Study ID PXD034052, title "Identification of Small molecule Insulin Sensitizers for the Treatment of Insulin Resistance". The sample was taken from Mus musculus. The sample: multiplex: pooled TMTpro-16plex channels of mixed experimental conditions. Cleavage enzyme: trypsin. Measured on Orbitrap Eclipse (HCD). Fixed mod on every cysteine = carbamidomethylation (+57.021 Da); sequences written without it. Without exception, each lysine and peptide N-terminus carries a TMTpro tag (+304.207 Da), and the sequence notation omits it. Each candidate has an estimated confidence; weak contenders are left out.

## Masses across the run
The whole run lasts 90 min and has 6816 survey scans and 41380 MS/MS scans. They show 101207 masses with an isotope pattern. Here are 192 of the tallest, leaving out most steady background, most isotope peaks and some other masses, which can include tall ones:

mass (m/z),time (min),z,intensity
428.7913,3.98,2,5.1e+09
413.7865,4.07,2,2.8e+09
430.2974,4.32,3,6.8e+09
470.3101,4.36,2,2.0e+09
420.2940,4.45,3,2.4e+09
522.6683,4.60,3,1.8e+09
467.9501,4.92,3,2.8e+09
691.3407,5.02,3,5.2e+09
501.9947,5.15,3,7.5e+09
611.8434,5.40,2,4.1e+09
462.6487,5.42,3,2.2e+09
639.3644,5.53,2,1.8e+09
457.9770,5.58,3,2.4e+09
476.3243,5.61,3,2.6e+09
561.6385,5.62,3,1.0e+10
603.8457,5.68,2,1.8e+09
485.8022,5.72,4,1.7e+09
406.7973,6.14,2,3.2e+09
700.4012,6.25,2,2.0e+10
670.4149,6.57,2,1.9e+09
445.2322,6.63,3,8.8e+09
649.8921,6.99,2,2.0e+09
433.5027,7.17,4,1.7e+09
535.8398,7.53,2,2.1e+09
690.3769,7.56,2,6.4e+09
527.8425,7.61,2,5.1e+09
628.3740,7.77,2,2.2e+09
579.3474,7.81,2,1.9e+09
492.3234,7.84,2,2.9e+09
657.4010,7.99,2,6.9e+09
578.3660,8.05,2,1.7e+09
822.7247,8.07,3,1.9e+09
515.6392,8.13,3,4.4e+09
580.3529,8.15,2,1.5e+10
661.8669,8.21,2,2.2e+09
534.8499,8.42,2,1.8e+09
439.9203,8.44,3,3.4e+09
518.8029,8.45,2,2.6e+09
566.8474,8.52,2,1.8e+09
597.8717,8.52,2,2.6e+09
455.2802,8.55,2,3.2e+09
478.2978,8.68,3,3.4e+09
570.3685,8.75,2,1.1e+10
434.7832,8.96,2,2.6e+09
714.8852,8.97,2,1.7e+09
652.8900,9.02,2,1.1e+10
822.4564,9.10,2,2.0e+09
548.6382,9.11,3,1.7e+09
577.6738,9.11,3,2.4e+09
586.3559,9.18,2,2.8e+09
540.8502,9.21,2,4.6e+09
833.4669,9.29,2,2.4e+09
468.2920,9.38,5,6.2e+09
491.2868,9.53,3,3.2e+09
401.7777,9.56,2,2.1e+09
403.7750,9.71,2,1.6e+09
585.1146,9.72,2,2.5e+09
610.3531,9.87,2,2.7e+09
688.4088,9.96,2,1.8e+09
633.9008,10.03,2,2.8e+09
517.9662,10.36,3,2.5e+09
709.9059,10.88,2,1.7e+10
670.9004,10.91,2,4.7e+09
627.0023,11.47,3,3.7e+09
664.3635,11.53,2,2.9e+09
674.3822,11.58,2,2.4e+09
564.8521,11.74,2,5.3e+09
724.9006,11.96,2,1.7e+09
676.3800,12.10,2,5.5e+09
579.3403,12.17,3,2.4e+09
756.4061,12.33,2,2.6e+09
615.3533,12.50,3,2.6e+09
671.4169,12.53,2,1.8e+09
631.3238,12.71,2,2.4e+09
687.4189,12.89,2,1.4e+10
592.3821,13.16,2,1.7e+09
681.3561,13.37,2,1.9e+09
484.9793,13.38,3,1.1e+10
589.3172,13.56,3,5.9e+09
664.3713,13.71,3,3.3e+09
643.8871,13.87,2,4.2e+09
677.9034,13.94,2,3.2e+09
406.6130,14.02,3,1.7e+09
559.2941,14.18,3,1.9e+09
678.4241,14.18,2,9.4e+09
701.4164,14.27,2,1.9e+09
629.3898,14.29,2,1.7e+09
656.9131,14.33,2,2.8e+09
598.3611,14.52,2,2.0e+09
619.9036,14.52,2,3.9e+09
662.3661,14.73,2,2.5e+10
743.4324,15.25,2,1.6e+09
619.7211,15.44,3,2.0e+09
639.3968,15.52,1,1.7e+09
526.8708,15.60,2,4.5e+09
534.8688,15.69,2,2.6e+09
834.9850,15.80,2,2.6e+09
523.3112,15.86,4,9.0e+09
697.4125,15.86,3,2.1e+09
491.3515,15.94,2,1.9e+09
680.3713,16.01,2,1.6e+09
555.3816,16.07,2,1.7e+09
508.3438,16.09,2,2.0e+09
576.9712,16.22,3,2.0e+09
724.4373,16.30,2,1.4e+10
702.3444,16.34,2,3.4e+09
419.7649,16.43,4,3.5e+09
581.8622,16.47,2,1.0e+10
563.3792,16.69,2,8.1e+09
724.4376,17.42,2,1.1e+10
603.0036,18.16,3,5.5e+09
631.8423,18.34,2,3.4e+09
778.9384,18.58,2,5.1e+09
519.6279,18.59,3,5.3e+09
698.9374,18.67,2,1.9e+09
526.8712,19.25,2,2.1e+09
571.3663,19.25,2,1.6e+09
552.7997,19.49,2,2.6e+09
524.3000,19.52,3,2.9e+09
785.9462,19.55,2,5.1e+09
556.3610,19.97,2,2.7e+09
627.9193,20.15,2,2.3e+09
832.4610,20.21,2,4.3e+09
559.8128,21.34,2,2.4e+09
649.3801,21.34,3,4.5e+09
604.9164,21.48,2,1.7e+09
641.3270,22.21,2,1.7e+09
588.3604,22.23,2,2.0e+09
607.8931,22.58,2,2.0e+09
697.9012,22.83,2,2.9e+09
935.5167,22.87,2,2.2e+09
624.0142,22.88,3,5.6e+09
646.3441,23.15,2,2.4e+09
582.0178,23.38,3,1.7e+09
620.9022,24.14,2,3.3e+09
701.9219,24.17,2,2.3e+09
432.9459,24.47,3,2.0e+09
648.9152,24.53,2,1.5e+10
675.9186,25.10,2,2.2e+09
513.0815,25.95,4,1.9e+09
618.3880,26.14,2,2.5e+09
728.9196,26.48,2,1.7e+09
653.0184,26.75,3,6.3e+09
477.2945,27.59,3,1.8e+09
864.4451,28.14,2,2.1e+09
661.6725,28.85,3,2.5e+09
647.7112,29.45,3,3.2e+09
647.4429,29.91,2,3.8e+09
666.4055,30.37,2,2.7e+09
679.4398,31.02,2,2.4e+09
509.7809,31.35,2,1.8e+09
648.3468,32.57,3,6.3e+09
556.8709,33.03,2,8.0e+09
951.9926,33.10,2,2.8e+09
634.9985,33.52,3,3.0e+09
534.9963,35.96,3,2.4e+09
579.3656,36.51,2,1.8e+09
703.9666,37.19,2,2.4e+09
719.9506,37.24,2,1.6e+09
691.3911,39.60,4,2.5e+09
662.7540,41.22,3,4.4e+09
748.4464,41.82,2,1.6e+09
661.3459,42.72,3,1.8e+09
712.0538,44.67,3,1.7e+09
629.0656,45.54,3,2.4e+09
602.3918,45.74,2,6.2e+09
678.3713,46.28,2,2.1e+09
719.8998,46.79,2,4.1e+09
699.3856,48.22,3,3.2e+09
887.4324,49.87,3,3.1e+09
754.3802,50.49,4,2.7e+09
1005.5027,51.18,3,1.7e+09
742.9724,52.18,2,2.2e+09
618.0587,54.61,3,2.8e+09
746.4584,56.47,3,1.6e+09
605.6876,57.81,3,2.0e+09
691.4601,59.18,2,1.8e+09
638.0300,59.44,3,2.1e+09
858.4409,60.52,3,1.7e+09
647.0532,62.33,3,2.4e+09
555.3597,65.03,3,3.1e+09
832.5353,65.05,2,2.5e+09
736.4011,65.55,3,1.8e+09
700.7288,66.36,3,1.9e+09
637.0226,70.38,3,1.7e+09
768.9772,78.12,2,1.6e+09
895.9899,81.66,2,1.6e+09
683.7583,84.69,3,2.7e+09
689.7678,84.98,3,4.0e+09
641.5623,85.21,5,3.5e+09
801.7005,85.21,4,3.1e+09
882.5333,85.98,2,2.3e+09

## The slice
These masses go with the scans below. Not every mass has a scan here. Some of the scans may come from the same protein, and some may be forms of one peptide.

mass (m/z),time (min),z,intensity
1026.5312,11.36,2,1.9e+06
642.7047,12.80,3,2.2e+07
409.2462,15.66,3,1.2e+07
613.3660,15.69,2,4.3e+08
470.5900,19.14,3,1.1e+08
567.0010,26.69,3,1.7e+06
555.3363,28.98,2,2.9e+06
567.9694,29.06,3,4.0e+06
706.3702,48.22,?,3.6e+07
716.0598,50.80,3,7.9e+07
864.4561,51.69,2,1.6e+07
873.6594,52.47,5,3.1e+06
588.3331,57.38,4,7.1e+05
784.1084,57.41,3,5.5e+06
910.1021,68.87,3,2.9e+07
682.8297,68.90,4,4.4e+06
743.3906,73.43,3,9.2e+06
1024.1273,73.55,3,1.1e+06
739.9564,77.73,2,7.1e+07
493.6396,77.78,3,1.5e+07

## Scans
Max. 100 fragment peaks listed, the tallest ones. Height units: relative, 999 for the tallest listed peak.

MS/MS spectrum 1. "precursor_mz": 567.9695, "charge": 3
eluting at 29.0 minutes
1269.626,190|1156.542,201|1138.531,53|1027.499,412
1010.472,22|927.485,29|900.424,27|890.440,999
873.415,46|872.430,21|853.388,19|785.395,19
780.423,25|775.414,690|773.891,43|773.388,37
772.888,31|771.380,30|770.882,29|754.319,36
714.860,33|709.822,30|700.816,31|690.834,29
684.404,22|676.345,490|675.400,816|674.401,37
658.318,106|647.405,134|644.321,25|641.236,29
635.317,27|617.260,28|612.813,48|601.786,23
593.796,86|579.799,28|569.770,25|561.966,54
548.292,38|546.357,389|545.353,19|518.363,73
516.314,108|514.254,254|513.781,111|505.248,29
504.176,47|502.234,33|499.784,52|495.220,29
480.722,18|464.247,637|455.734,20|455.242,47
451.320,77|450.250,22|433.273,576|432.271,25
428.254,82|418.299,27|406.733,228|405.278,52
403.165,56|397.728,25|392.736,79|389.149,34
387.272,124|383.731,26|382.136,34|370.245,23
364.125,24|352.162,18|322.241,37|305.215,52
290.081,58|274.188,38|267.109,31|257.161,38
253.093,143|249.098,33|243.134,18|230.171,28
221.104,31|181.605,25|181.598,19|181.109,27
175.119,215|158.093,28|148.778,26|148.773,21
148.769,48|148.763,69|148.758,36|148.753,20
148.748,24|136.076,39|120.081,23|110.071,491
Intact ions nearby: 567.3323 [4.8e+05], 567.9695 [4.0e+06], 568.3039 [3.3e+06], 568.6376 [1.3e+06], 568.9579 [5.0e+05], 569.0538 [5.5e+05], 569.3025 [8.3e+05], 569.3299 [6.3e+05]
Proposed sequence: QLEHDVCELVR
Posterior probability: 99%
Protein: Gamma-tubulin complex component 5 (Tubgcp5, Q8BKN5)
Peaks accounted for: y1 at 175.119; y2 at 274.188; y3 at 387.272; y4 at 516.314; y5 at 676.345; y6 at 775.414; y7 at 890.440; y8 at 1027.499; y8^2+ at 514.254; y9 at 1156.542; y10 at 1269.626; y10^2+ at 635.317; b1 at 433.273; b2 at 546.357; b3 at 675.400; b4^2+ at 406.733; b5 at 927.485; b5^2+ at 464.247; b6^2+ at 513.781; b7^2+ at 593.796; b8^2+ at 658.318; b9^2+ at 714.860; y1-NH3 at 158.093; y2-NH3 at 257.161; y3-NH3 at 370.245; y7-H2O at 872.430; y7-NH3 at 873.415; y8-NH3 at 1010.472; y8-H2O^2+ at 505.248; y9-H2O at 1138.531; y9-H2O^2+ at 569.770; b4-H2O^2+ at 397.728; b5-H2O^2+ at 455.242; b5-NH3^2+ at 455.734; a1 at 405.278; a2 at 518.363; a3 at 647.405; parent-H2O^3+ at 561.966; int LE at 243.134; int EH-H2O at 249.098; int HD at 253.093; int EH at 267.109; int CE at 290.081; int HDV at 352.162; int EHD-H2O at 364.125; int EHD at 382.136; int VCE at 389.149; int CEL at 403.165; int LEHD at 495.220; int VCEL at 502.234; int DVCE at 504.176; H immonium at 110.071; whole tag at 305.215

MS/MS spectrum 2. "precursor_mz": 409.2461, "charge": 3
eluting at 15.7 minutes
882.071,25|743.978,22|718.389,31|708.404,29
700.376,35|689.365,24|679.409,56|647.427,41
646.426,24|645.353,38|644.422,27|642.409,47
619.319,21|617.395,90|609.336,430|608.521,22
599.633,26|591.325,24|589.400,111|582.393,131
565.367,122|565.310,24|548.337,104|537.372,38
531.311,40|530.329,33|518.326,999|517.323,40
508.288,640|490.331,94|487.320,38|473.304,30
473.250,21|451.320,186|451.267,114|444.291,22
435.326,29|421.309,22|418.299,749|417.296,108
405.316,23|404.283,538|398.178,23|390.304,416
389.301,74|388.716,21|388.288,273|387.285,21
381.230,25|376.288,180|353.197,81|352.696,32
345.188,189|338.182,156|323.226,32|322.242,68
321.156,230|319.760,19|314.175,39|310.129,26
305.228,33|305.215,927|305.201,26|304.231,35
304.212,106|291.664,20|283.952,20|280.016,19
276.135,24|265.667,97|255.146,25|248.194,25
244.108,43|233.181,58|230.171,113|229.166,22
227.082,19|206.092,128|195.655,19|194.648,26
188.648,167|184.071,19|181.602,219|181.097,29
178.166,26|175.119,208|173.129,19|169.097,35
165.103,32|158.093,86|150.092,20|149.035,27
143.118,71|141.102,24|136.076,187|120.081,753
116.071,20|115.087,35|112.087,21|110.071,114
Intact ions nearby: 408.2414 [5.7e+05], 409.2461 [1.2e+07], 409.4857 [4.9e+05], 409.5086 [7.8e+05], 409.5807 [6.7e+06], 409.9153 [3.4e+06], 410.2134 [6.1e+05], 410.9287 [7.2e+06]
Proposed sequence: VNVTGIYR
Posterior probability: 99%
Protein: DNA replication licensing factor MCM4 (Mcm4, P49717)
Peaks accounted for: y1 at 175.119; y2 at 338.182; y3 at 451.267; y4 at 508.288; y5 at 609.336; y6 at 708.404; b1 at 404.283; b2 at 518.326; b3 at 617.395; y1-NH3 at 158.093; y2-NH3 at 321.156; y5-H2O at 591.325; a1 at 376.288; a2 at 490.331; a3 at 589.400; R-NH3 immonium at 112.087; Y immonium at 136.076; whole tag at 305.215

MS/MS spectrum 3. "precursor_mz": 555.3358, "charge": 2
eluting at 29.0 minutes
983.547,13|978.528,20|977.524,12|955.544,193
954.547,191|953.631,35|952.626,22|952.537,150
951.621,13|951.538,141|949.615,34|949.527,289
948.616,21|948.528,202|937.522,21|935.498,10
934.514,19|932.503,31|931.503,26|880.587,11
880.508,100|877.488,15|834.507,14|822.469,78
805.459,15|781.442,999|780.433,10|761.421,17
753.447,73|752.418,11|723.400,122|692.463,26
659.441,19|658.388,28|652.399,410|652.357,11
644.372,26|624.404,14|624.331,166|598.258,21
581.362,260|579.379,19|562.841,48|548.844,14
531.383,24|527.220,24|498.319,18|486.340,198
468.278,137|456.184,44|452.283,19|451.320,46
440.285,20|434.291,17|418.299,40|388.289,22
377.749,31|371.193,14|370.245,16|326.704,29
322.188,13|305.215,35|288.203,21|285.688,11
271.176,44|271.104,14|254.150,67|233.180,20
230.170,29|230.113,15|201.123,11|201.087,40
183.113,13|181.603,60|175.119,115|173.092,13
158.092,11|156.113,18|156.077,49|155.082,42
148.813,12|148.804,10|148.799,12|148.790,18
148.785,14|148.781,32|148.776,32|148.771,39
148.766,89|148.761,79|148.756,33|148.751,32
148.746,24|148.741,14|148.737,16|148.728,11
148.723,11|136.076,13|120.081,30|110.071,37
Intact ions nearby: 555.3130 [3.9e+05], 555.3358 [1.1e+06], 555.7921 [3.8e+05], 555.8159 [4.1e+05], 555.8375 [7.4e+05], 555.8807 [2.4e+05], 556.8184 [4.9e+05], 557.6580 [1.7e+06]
Proposed sequence: FGDVVLR
Posterior probability: 60%
Protein: Coiled-coil domain-containing protein 134 (Ccdc134, Q8C7V8), if the peptide is right
Peaks accounted for: y1 at 175.119; y2 at 288.203; y4 at 486.340; y6 at 658.388; b1 at 452.283; b3 at 624.331; b4 at 723.400; b5 at 822.469; y1-NH3 at 158.092; y2-NH3 at 271.176; y3-NH3 at 370.245; F immonium at 120.081; whole tag at 305.215

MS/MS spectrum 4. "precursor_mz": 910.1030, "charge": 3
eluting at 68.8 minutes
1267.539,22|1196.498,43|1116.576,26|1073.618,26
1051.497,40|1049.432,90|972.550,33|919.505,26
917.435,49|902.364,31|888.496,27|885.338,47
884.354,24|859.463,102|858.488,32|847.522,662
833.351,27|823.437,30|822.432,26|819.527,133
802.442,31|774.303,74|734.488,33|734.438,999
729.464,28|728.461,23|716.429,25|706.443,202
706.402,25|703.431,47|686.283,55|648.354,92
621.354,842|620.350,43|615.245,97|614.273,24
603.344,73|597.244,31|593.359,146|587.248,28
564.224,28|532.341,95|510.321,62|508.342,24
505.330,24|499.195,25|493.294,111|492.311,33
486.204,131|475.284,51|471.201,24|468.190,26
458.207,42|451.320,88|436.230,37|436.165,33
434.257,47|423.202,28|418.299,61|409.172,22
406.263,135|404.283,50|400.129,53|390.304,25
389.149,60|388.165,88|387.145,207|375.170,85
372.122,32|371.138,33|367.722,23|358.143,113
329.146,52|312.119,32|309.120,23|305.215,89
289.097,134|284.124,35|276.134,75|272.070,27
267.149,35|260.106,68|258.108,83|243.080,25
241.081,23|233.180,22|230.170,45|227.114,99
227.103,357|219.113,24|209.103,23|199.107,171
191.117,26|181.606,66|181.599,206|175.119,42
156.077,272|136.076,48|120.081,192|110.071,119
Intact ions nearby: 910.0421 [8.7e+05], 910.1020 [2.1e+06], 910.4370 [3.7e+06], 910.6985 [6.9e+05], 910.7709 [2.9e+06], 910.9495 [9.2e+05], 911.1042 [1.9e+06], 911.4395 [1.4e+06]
Proposed sequence: TSQLIPEMQEAFFQCQVCAH
Posterior probability: 99%
Protein: DNA replication licensing factor MCM4 (Mcm4, P49717)
Peaks accounted for: y1 at 156.077; y2 at 227.114; y3 at 387.145; y5 at 614.273; y6 at 774.303; y7 at 902.364; y8 at 1049.432; y9 at 1196.498; y10 at 1267.539; b1 at 406.263; b2 at 493.294; b3 at 621.354; b4 at 734.438; b5 at 847.522; b7 at 1073.618; y2-H2O at 209.103; y5-NH3 at 597.244; y7-NH3 at 885.338; y14-NH3^2+ at 884.354; b2-H2O at 475.284; b3-H2O at 603.344; b4-H2O at 716.429; a3 at 593.359; a4 at 706.443; a5 at 819.527; int AF-CO at 191.117; int PE-CO at 199.107; int AF at 219.113; int PE at 227.103; int QE at 258.108; int MQ at 260.106; int FQ at 276.134; int QC at 289.097; int QEA at 329.146; int PEM at 358.143; int EMQ-H2O at 371.138; int CQV at 388.165; int EMQ at 389.149; int FFQ at 423.202; int FQC at 436.165; int PEMQ at 486.204; int FQCQ at 564.224; int PEMQE at 615.245; int PEMQEA at 686.283; H immonium at 110.071; F immonium at 120.081; whole tag at 305.215

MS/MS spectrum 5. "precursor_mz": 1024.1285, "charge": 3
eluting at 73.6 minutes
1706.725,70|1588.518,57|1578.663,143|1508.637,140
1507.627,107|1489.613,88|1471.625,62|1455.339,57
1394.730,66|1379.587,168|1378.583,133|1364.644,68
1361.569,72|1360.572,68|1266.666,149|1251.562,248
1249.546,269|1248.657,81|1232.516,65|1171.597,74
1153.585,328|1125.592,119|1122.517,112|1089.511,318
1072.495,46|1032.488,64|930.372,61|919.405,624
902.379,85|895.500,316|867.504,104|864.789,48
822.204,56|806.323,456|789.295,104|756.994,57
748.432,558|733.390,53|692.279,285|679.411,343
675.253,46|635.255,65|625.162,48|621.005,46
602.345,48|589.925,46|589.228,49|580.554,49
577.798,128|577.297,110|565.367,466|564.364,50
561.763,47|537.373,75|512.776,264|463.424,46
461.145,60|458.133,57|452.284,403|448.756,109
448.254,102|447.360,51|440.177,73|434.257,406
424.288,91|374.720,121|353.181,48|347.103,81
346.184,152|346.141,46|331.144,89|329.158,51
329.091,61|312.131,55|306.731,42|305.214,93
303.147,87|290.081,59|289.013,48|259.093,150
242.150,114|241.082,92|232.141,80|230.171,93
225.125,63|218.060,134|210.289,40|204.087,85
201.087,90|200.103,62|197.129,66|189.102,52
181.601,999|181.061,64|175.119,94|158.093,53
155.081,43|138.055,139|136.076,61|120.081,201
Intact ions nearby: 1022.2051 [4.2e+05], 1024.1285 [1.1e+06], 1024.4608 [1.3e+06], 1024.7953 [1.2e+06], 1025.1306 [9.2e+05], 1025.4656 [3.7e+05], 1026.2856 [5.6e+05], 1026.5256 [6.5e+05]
Proposed sequence: FLNS(ph)FEELQAEECGILNGCENGR
Posterior probability: 99%
Protein: Latent-transforming growth factor beta-binding protein 1 (Ltbp1, Q8CG19)
Peaks accounted for: y1 at 175.119; y2 at 232.141; y3 at 346.184; y5 at 635.255; y6 at 692.279; y7 at 806.323; y8 at 919.405; y9 at 1032.488; y10 at 1089.511; y11 at 1249.546; y12 at 1378.583; y13 at 1507.627; y14 at 1578.663; y15 at 1706.725; b1 at 452.284; b2 at 565.367; b3 at 679.411; b6 at 1122.517; b7 at 1251.562; b8 at 1364.644; y1-NH3 at 158.093; y3-NH3 at 329.158; y6-NH3 at 675.253; y7-NH3 at 789.295; y8-NH3 at 902.379; y11-NH3 at 1232.516; y12-H2O at 1360.572; y12-NH3 at 1361.569; y13-H2O at 1489.613; b4-H3PO4 at 748.432; b5-H3PO4 at 895.500; b7-H3PO4 at 1153.585; b8-H3PO4 at 1266.666; b9-H3PO4 at 1394.730; a1 at 424.288; a2 at 537.373; int QA at 200.103; int AE at 201.087; int CG at 218.060; int EE-H2O at 241.082; int LQ at 242.150; int EE at 259.093; int EC at 290.081; int ECG-H2O at 329.091; int CGI at 331.144; int ECG at 347.103; int NGCE at 461.145; F immonium at 120.081; whole tag at 305.214; y12 M+1 at 1379.587; y13 M+1 at 1508.637

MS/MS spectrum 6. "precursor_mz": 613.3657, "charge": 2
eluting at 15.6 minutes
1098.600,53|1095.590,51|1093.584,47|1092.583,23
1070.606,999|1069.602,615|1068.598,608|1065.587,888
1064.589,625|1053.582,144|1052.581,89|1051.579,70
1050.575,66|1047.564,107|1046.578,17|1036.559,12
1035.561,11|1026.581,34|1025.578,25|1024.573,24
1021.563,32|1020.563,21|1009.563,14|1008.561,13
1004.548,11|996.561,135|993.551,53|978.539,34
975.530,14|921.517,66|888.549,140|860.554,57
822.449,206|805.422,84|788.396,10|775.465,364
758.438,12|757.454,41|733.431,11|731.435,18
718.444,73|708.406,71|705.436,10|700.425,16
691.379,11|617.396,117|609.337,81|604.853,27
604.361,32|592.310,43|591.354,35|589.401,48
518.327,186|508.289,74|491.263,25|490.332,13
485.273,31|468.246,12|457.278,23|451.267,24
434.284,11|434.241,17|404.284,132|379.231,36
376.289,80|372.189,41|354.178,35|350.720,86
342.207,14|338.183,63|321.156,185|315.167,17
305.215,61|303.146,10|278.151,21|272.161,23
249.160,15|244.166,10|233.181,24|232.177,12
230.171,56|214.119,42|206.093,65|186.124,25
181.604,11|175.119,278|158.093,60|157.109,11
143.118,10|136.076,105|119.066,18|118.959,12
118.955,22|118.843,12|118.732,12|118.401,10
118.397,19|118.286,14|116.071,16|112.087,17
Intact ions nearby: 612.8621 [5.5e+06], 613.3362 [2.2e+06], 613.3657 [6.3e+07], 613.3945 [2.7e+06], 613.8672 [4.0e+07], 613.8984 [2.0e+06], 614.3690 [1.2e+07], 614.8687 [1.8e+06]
Same neutral mass as scan 2, in a different charge state and at about the same time. Shared peaks include scan 2's b2, b3, y1, y2, y3, y4, y5 and y6.
Proposed sequence: VNVTGIYR
Posterior probability: 99%
Protein: DNA replication licensing factor MCM4 (Mcm4, P49717)
Peaks accounted for: y1 at 175.119; y2 at 338.183; y3 at 451.267; y4 at 508.289; y5 at 609.337; y6 at 708.406; y7 at 822.449; b1 at 404.284; b2 at 518.327; b3 at 617.396; b4 at 718.444; b5 at 775.465; b6 at 888.549; y1-H2O at 157.109; y1-NH3 at 158.093; y2-NH3 at 321.156; y3-NH3 at 434.241; y4-NH3 at 491.263; y5-NH3 at 592.310; y6-NH3 at 691.379; y7-NH3 at 805.422; b5-H2O at 757.454; b5-NH3 at 758.438; a1 at 376.289; a2 at 490.332; a3 at 589.401; a6 at 860.554; parent-H2O^2+ at 604.361; parent-NH3^2+ at 604.853; int TGI at 272.161; int NVT at 315.167; int NVTG at 372.189; R-NH3 immonium at 112.087; Y immonium at 136.076; whole tag at 305.215

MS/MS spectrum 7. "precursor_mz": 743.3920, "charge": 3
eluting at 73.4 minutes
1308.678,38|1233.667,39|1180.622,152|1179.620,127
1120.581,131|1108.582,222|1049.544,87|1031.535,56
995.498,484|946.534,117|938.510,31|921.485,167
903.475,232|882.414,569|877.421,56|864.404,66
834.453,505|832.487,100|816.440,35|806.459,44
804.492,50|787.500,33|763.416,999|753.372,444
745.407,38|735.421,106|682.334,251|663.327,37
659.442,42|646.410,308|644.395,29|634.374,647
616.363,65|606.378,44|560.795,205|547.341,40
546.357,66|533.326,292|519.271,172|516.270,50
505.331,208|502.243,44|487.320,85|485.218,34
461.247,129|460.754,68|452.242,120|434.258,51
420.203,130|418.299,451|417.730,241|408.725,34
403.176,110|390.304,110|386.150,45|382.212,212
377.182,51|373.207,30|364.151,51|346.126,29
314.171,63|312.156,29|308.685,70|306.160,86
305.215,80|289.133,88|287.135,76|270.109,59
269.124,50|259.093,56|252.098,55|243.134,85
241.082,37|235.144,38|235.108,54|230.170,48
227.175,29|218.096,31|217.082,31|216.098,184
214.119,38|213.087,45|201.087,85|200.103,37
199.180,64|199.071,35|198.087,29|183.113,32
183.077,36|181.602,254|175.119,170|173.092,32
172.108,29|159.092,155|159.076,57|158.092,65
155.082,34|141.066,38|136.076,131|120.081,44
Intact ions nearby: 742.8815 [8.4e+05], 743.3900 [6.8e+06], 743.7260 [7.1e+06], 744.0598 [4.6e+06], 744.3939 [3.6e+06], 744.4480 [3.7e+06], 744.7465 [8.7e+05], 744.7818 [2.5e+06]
Proposed sequence: LSEEASQALIEAYVNMR
Posterior probability: 99%
Protein: DNA replication licensing factor MCM4 (Mcm4, P49717)
Peaks accounted for: y1 at 175.119; y2 at 306.160; y3 at 420.203; y4 at 519.271; y5 at 682.334; y6 at 753.372; y7 at 882.414; y8 at 995.498; y9 at 1108.582; y10 at 1179.620; b1 at 418.299; b2 at 505.331; b3 at 634.374; b4 at 763.416; b5 at 834.453; b6 at 921.485; b7 at 1049.544; b8 at 1120.581; b9 at 1233.667; y1-NH3 at 158.092; y2-NH3 at 289.133; y3-NH3 at 403.176; y4-NH3 at 502.243; y7-H2O at 864.404; b2-H2O at 487.320; b3-H2O at 616.363; b4-H2O at 745.407; b5-H2O at 816.440; b6-H2O at 903.475; b7-H2O at 1031.535; a1 at 390.304; a3 at 606.378; a4 at 735.421; a5 at 806.459; int AS-H2O at 141.066; int AS at 159.076; int QA-CO at 172.108; int EA-CO at 173.092; int EA-H2O at 183.077; int SQ-H2O at 198.087; int SE-H2O at 199.071; int LI-CO at 199.180; int QA at 200.103; int EA at 201.087; int VN at 214.119; int SQ at 216.098; int SE at 217.082; int LI at 227.175; int AY at 235.108; int EE-H2O at 241.082; int IE at 243.134; int EE at 259.093; int ASQ-H2O at 269.124; int ASQ at 287.135; int IEA at 314.171; int SEE at 346.126; int EAY at 364.151; int YVN at 377.182; Y immonium at 136.076; whole tag at 305.215; y10 M+1 at 1180.622

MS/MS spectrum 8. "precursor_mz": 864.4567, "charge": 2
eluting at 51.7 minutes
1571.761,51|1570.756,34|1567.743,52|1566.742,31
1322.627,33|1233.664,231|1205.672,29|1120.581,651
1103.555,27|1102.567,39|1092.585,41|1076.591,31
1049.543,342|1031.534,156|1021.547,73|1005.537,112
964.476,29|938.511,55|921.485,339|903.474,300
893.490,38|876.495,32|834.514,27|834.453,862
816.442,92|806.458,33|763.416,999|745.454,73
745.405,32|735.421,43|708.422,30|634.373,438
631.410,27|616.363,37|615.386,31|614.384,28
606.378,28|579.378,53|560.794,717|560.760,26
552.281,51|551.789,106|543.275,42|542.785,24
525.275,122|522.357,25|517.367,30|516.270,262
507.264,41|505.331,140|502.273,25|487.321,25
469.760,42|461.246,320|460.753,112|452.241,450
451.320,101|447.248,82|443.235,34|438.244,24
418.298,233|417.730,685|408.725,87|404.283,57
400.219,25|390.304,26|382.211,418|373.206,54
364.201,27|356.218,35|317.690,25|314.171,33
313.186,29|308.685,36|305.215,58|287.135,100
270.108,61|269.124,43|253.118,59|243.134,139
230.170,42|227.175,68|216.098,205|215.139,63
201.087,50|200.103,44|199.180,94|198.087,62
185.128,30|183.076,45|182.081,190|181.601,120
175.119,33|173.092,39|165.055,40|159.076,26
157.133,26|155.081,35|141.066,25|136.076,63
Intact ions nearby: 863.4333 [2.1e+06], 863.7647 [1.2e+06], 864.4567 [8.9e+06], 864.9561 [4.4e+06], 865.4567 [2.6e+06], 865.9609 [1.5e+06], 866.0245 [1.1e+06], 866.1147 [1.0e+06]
Against scan 7, the neutral mass is about 500.26 Da lighter. Shared peaks include that scan's b2, b3, b4, b5, b6, b7, b8 and b9. Shifted by that mass: that scan's y5 to 182.081 (y1 here), y6 to 253.118 (y2 here).
Proposed sequence: LSEEASQALIEAY
Posterior probability: 99%
Protein: DNA replication licensing factor MCM4 (Mcm4, P49717)
Peaks accounted for: y1 at 182.081; y2 at 253.118; b1 at 418.298; b2 at 505.331; b3 at 634.373; b4 at 763.416; b5 at 834.453; b6 at 921.485; b7 at 1049.543; b8 at 1120.581; b9 at 1233.664; b2-H2O at 487.321; b3-H2O at 616.363; b4-H2O at 745.405; b5-H2O at 816.442; b6-H2O at 903.474; b7-H2O at 1031.534; b8-H2O at 1102.567; b8-NH3 at 1103.555; a1 at 390.304; a3 at 606.378; a4 at 735.421; a5 at 806.458; a6 at 893.490; a7 at 1021.547; a8 at 1092.585; a9 at 1205.672; int AS-H2O at 141.066; int AL-CO at 157.133; int AS at 159.076; int EA-CO at 173.092; int EA-H2O at 183.076; int AL at 185.128; int SQ-H2O at 198.087; int LI-CO at 199.180; int QA at 200.103; int EA at 201.087; int IE-CO at 215.139; int SQ at 216.098; int LI at 227.175; int IE at 243.134; int ASQ-H2O at 269.124; int ASQ at 287.135; int QAL at 313.186; int IEA at 314.171; int LIE at 356.218; int SQAL at 400.219; Y immonium at 136.076; whole tag at 305.215

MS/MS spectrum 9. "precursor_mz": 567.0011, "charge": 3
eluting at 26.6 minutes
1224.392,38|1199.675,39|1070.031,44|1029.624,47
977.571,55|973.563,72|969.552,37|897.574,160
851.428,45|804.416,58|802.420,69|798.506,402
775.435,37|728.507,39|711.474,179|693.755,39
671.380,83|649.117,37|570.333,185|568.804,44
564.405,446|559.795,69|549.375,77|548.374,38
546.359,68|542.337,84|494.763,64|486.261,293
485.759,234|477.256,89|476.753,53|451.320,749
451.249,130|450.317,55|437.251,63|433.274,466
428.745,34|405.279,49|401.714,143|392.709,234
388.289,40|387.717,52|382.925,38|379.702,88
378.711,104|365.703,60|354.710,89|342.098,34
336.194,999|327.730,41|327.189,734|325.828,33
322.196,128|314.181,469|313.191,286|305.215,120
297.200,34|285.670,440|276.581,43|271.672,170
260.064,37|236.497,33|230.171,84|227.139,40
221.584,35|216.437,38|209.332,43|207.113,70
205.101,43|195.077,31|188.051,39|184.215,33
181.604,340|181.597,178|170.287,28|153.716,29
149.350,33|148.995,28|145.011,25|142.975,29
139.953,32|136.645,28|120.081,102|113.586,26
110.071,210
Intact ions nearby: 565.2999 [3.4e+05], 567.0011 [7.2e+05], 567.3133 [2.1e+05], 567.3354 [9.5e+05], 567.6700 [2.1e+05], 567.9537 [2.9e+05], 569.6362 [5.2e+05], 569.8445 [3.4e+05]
Proposed sequence: QHTMVSFLK
Posterior probability: 99%
Protein: Gamma-tubulin complex component 5 (Tubgcp5, Q8BKN5)
Peaks accounted for: y1 at 451.320; y2 at 564.405; y3 at 711.474; y4 at 798.506; y5 at 897.574; b1 at 433.274; b2 at 570.333; b2^2+ at 285.670; b3 at 671.380; b3^2+ at 336.194; b4 at 802.420; b4^2+ at 401.714; b5^2+ at 451.249; b6^2+ at 494.763; b3-H2O^2+ at 327.189; b4-H2O^2+ at 392.709; b6-H2O^2+ at 485.759; a1 at 405.279; a2 at 542.337; H immonium at 110.071; F immonium at 120.081; whole tag at 305.215

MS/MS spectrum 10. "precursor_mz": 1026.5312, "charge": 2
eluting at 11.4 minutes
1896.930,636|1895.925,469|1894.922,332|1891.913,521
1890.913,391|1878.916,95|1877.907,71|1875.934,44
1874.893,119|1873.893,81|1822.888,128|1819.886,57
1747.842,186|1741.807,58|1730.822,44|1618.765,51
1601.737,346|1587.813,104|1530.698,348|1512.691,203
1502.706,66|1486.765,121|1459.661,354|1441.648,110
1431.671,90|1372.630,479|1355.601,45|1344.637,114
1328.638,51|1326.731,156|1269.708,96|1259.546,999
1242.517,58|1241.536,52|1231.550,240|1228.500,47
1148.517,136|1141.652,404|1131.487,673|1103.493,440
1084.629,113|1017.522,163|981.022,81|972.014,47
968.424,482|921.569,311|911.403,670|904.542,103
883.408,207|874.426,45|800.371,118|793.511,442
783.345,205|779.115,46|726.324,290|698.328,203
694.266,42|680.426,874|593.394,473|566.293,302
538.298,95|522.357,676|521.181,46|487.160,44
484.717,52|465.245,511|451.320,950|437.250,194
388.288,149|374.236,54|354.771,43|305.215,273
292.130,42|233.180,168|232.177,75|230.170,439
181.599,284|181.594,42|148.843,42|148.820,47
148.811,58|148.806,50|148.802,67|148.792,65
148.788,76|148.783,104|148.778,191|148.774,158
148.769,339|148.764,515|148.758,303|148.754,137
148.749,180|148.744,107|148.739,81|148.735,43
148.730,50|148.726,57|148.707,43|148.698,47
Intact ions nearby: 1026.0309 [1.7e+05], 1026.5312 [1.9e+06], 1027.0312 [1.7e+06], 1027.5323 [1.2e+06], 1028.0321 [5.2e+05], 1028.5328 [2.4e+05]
Proposed sequence: CTCGQGYQLSAAK
Posterior probability: 99%
Protein: Latent-transforming growth factor beta-binding protein 1 (Ltbp1, Q8CG19)
Peaks accounted for: y1 at 451.320; y2 at 522.357; y3 at 593.394; y4 at 680.426; y5 at 793.511; y6 at 921.569; y7 at 1084.629; y8 at 1141.652; y9 at 1269.708; y10 at 1326.731; y11 at 1486.765; y12 at 1587.813; b1 at 465.245; b2 at 566.293; b3 at 726.324; b4 at 783.345; b5 at 911.403; b6 at 968.424; b7 at 1131.487; b8 at 1259.546; b9 at 1372.630; b10 at 1459.661; b11 at 1530.698; b12 at 1601.737; y6-NH3 at 904.542; b8-H2O at 1241.536; b8-NH3 at 1242.517; b9-NH3 at 1355.601; b10-H2O at 1441.648; b11-H2O at 1512.691; a1 at 437.250; a2 at 538.298; a3 at 698.328; a5 at 883.408; a7 at 1103.493; a8 at 1231.550; a9 at 1344.637; a10 at 1431.671; a11 at 1502.706; parent-H2O^2+ at 1017.522; int YQ at 292.130; whole tag at 305.215

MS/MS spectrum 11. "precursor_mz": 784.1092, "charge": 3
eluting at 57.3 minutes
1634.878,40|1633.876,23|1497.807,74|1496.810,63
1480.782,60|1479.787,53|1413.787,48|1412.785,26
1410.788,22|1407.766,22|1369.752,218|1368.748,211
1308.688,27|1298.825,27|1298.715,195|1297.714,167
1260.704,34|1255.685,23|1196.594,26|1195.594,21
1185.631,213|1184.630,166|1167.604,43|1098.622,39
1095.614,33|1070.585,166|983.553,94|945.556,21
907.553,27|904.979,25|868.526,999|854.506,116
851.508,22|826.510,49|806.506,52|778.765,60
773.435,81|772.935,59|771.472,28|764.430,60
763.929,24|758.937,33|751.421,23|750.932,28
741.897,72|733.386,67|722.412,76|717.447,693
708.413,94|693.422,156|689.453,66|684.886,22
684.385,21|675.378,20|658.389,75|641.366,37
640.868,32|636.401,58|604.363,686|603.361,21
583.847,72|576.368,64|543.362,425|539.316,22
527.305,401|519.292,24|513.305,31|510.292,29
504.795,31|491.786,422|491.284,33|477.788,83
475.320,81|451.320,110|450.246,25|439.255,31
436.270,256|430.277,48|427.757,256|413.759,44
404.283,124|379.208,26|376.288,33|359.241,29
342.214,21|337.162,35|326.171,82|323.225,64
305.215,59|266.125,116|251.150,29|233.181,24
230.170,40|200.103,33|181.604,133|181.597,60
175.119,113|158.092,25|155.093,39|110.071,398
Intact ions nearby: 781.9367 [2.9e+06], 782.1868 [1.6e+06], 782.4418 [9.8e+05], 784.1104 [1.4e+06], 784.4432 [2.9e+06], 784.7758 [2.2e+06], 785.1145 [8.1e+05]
Proposed sequence: VAEIHQALNSDPIDLAALR
Posterior probability: 99%
Protein: TBC1 domain family member 20 (Tbc1d20, Q9D9I4)
Peaks accounted for: y1 at 175.119; y3 at 359.241; y4 at 430.277; y5 at 543.362; y6 at 658.389; y7 at 771.472; y8 at 868.526; y9 at 983.553; y10 at 1070.585; y11 at 1184.630; y12 at 1297.714; y13 at 1368.748; y14 at 1496.810; y15 at 1633.876; b1 at 404.283; b2 at 475.320; b3 at 604.363; b4 at 717.447; b5 at 854.506; b5^2+ at 427.757; b6^2+ at 491.786; b7^2+ at 527.305; b8^2+ at 583.847; b9^2+ at 640.868; b10^2+ at 684.385; b11^2+ at 741.897; y1-NH3 at 158.092; y3-NH3 at 342.214; y6-NH3 at 641.366; y11-NH3 at 1167.604; y14-NH3 at 1479.787; b10-H2O^2+ at 675.378; b11-NH3^2+ at 733.386; a1 at 376.288; a3 at 576.368; a4 at 689.453; a5 at 826.510; int QA at 200.103; int IH at 251.150; int HQ at 266.125; int DPI at 326.171; int HQA at 337.162; int IHQ at 379.208; int PIDL at 439.255; int IHQA at 450.246; int PIDLA at 510.292; H immonium at 110.071; whole tag at 305.215; b10^2+ M+1 at 684.886; y11 M+1 at 1185.631; y12 M+1 at 1298.715; y13 M+1 at 1369.752; y14-NH3 M+1 at 1480.782; y14 M+1 at 1497.807; y15 M+1 at 1634.878

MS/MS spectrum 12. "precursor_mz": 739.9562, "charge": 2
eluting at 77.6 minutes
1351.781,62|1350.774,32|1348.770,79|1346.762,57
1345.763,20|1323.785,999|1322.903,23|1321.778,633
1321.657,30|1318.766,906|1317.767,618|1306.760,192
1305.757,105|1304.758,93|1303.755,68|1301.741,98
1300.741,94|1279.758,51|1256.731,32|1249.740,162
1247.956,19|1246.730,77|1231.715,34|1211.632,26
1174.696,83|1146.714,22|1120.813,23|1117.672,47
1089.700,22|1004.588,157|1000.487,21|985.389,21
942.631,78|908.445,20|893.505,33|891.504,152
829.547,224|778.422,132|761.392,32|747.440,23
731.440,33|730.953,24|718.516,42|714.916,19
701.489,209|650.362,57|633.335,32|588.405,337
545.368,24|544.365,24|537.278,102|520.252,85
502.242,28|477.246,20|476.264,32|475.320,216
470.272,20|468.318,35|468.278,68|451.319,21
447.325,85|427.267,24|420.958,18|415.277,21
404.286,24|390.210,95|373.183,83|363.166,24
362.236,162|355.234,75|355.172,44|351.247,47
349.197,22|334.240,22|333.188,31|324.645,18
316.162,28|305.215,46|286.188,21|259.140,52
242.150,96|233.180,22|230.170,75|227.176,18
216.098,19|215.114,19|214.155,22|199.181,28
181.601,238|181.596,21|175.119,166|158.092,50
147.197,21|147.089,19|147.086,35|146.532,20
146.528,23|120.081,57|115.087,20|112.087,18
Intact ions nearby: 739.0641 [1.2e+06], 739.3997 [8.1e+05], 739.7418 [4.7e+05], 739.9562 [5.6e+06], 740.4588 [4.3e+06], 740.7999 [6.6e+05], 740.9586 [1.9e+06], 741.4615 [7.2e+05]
Proposed sequence: GILLQLFGGTR
Posterior probability: 99%
Protein: DNA replication licensing factor MCM4 (Mcm4, P49717)
Peaks accounted for: y1 at 175.119; y3 at 333.188; y4 at 390.210; y5 at 537.278; y6 at 650.362; y7 at 778.422; y8 at 891.504; y9 at 1004.588; y10 at 1117.672; b1 at 362.236; b2 at 475.320; b3 at 588.405; b4 at 701.489; b5 at 829.547; b6 at 942.631; b7 at 1089.700; b8 at 1146.714; y1-NH3 at 158.092; y2-NH3 at 259.140; y3-NH3 at 316.162; y4-NH3 at 373.183; y5-NH3 at 520.252; y6-NH3 at 633.335; y7-NH3 at 761.392; a1 at 334.240; a2 at 447.325; parent-H2O^2+ at 730.953; parent-NH3^2+ at 731.440; int GGT at 216.098; int LLQ at 355.234; int FGGT at 363.166; int ILLQ at 468.318; R-NH3 immonium at 112.087; F immonium at 120.081; whole tag at 305.215

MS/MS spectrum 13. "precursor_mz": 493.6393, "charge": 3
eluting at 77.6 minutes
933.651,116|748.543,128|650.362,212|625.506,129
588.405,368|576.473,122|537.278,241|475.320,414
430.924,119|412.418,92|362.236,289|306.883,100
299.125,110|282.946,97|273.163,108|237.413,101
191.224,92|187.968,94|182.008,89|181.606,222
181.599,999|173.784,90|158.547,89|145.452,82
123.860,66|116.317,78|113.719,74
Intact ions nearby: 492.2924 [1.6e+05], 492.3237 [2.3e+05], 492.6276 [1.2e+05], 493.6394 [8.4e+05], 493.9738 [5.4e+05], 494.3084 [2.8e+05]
The same neutral mass as scan 12, in a different charge state and at about the same time. Shared peaks include that scan's b1, b2, b3, y5 and y6.
Proposed sequence: GILLQLFGGTR
Posterior probability: 99%
Protein: DNA replication licensing factor MCM4 (Mcm4, P49717)
Peaks accounted for: y5 at 537.278; y6 at 650.362; b1 at 362.236; b2 at 475.320; b3 at 588.405

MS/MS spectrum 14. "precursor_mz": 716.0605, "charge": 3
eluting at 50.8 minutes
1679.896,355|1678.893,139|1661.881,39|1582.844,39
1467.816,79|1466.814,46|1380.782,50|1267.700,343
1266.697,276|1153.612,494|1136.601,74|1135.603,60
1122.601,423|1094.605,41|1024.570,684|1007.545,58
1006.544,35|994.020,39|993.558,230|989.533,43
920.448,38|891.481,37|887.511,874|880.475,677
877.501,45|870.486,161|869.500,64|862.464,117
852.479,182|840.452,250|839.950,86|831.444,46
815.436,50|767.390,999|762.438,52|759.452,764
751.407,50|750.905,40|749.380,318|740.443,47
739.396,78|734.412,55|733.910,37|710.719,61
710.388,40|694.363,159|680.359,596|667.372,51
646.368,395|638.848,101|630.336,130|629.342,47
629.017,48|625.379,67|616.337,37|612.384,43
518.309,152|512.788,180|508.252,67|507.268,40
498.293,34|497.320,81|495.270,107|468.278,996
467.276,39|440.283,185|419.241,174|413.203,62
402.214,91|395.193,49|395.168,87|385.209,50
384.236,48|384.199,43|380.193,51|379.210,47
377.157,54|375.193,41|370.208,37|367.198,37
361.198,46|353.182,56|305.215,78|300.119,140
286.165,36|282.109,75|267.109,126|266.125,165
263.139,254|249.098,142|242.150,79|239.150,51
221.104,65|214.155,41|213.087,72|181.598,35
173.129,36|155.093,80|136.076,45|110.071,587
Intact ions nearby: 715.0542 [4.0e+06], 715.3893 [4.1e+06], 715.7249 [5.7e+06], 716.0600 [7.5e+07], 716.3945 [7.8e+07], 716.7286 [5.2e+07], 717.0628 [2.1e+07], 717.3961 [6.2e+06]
Proposed sequence: YPDSILEHQIQVRPF
Posterior probability: 99%
Protein: DNA replication licensing factor MCM4 (Mcm4, P49717)
Peaks accounted for: y2 at 263.139; y3 at 419.241; y4 at 518.309; y5 at 646.368; y6 at 759.452; y7 at 887.511; y8 at 1024.570; y8^2+ at 512.788; y9 at 1153.612; y10 at 1266.697; y12 at 1466.814; y12^2+ at 733.910; y14 at 1678.893; y14^2+ at 839.950; b1 at 468.278; b3 at 680.359; b4 at 767.390; b5 at 880.475; b6 at 993.558; b7 at 1122.601; b8^2+ at 630.336; b9^2+ at 694.363; b10^2+ at 750.905; y3-NH3 at 402.214; y5-NH3 at 629.342; y7-NH3 at 870.486; y8-NH3 at 1007.545; y9-H2O at 1135.603; y14-NH3^2+ at 831.444; b4-H2O at 749.380; b5-H2O at 862.464; a1 at 440.283; a4 at 739.396; a5 at 852.479; a7 at 1094.605; parent-NH3^3+ at 710.388; int PD at 213.087; int QI-CO at 214.155; int QI at 242.150; int EH-H2O at 249.098; int HQ at 266.125; int EH at 267.109; int PDS-H2O at 282.109; int PDS at 300.119; int QIQ at 370.208; int EHQ-H2O at 377.157; int HQI at 379.210; int LEH at 380.193; int QVR at 384.236; int EHQ at 395.168; int PDSI at 413.203; int IQVR at 497.320; int HQIQ at 507.268; int LEHQ at 508.252; H immonium at 110.071; Y immonium at 136.076; whole tag at 305.215; parent-NH3^3+ M+1 at 710.719; y12^2+ M+1 at 734.412; b10^2+ M+1 at 751.407; y9-H2O M+1 at 1136.601; y10 M+1 at 1267.700; y12 M+1 at 1467.816

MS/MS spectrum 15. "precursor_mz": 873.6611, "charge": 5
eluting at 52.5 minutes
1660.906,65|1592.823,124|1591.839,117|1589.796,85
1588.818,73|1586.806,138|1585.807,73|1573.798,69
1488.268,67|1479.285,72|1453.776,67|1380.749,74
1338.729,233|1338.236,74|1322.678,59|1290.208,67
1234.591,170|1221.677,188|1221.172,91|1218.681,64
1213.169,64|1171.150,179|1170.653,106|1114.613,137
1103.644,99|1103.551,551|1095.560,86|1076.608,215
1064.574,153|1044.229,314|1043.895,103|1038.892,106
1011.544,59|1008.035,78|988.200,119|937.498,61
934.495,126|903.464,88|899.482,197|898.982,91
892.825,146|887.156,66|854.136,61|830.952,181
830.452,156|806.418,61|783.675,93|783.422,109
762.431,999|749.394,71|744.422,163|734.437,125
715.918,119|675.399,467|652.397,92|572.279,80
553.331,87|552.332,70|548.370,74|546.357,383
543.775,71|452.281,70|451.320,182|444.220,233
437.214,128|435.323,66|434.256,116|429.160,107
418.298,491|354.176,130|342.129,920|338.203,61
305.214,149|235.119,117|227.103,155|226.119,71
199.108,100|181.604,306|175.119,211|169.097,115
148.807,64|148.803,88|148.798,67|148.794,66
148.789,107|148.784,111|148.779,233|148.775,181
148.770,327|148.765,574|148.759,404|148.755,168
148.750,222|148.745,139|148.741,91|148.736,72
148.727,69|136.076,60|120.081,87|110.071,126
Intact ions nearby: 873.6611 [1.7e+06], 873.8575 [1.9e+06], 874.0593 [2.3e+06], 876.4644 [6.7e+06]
Proposed sequence: LQESPEDMPAGQTPHTIVLFAHNDLVDKVQPGDR selected as M+1
Posterior probability: 99%
Protein: DNA replication licensing factor MCM4 (Mcm4, P49717)
Peaks accounted for: y1 at 175.119; y4 at 444.220; y5 at 572.279; y7 at 1103.644; y7^2+ at 552.332; y8 at 1218.681; y10^2+ at 715.918; y12^2+ at 830.452; y13^2+ at 898.982; y14^2+ at 934.495; y15^2+ at 1008.035; y16^2+ at 1064.574; y18^2+ at 1170.653; y19^2+ at 1221.172; y21^2+ at 1338.236; y25^3+ at 1011.544; y26^3+ at 1043.895; b1 at 418.298; b2 at 546.357; b3 at 675.399; b4 at 762.431; b7 at 1103.551; b8 at 1234.591; b4-H2O at 744.422; a4 at 734.437; int PAG at 226.119; int PED at 342.129; int PAGQ at 354.176; int SPED at 429.160; int TPHT at 437.214; H immonium at 110.071; F immonium at 120.081; whole tag at 305.214; y12^2+ M+1 at 830.952; y13^2+ M+1 at 899.482; y26^3+ M+1 at 1044.229; y18^2+ M+1 at 1171.150; y19^2+ M+1 at 1221.677; y21^2+ M+1 at 1338.729

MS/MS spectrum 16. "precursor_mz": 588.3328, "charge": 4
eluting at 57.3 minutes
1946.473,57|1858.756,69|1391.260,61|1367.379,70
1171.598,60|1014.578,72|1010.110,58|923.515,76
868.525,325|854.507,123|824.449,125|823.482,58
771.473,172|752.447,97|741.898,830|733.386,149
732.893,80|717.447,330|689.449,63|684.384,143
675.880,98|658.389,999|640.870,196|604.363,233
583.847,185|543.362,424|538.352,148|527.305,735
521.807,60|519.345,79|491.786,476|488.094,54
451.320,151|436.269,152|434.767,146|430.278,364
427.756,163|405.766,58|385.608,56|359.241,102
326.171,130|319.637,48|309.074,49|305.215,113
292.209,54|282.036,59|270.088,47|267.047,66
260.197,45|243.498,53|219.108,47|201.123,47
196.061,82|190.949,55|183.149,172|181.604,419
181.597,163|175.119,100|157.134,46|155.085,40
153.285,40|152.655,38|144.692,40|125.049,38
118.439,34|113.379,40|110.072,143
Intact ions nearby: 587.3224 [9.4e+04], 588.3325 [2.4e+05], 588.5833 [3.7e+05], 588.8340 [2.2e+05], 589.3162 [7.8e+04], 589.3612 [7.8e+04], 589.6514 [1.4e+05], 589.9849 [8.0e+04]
The same neutral mass as scan 11, at another charge and at about the same time. Recurring here: scan 11's b11^2+, y1, y3, y4, y5, y6, y7 and y8.
Proposed sequence: VAEIHQALNSDPIDLAALR
Posterior probability: 99%
Protein: TBC1 domain family member 20 (Tbc1d20, Q9D9I4)
Peaks accounted for: y1 at 175.119; y3 at 359.241; y4 at 430.278; y5 at 543.362; y6 at 658.389; y7 at 771.473; y8 at 868.525; y8^2+ at 434.767; b3 at 604.363; b4 at 717.447; b5 at 854.507; b5^2+ at 427.756; b6^2+ at 491.786; b7^2+ at 527.305; b8^2+ at 583.847; b9^2+ at 640.870; b10^2+ at 684.384; b11^2+ at 741.898; b11-H2O^2+ at 732.893; b11-NH3^2+ at 733.386; a4 at 689.449; int DPI at 326.171; H immonium at 110.072; whole tag at 305.215

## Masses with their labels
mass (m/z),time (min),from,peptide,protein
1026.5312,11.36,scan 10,CTCGQGYQLSAAK,Ltbp1
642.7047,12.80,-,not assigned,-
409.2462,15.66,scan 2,VNVTGIYR,Mcm4
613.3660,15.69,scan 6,VNVTGIYR,Mcm4
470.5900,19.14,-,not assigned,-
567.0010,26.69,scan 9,QHTMVSFLK,Tubgcp5
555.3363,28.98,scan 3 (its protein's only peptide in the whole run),FGDVVLR (uncertain),"Ccdc134, if the peptide is right (rests on one peptide)"
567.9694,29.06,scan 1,QLEHDVCELVR,Tubgcp5
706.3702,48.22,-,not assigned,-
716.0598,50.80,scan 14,YPDSILEHQIQVRPF,Mcm4
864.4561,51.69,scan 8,LSEEASQALIEAY,Mcm4
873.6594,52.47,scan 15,LQESPEDMPAGQTPHTIVLFAHNDLVDKVQPGDR selected as M+1,Mcm4
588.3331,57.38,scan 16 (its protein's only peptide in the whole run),VAEIHQALNSDPIDLAALR,Tbc1d20 (rests on one peptide)
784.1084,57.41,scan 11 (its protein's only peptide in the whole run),VAEIHQALNSDPIDLAALR,Tbc1d20 (rests on one peptide)
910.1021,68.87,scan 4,TSQLIPEMQEAFFQCQVCAH,Mcm4
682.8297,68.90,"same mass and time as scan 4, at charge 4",TSQLIPEMQEAFFQCQVCAH,Mcm4
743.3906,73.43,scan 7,LSEEASQALIEAYVNMR,Mcm4
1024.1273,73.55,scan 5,FLNS(ph)FEELQAEECGILNGCENGR,Ltbp1
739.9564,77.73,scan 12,GILLQLFGGTR,Mcm4
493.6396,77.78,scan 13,GILLQLFGGTR,Mcm4

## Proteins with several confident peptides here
- Scans 1 and 9: 2 peptides of Gamma-tubulin complex component 5 (Tubgcp5, Q8BKN5). These scans cover residues 14-24 and 545-553 of its 1024 residues.
- Scans 2, 4, 6, 7, 8, 12, 13, 14 and 15: 7 peptides of DNA replication licensing factor MCM4 (Mcm4, P49717). These scans cover residues 248-262, 291-310, 353-394, 478-488 and 701-717 of its 862 residues.
- Scans 5 and 10: 2 peptides of Latent-transforming growth factor beta-binding protein 1 (Ltbp1, Q8CG19). These scans cover residues 1095-1107 and 1604-1626 of its 1712 residues.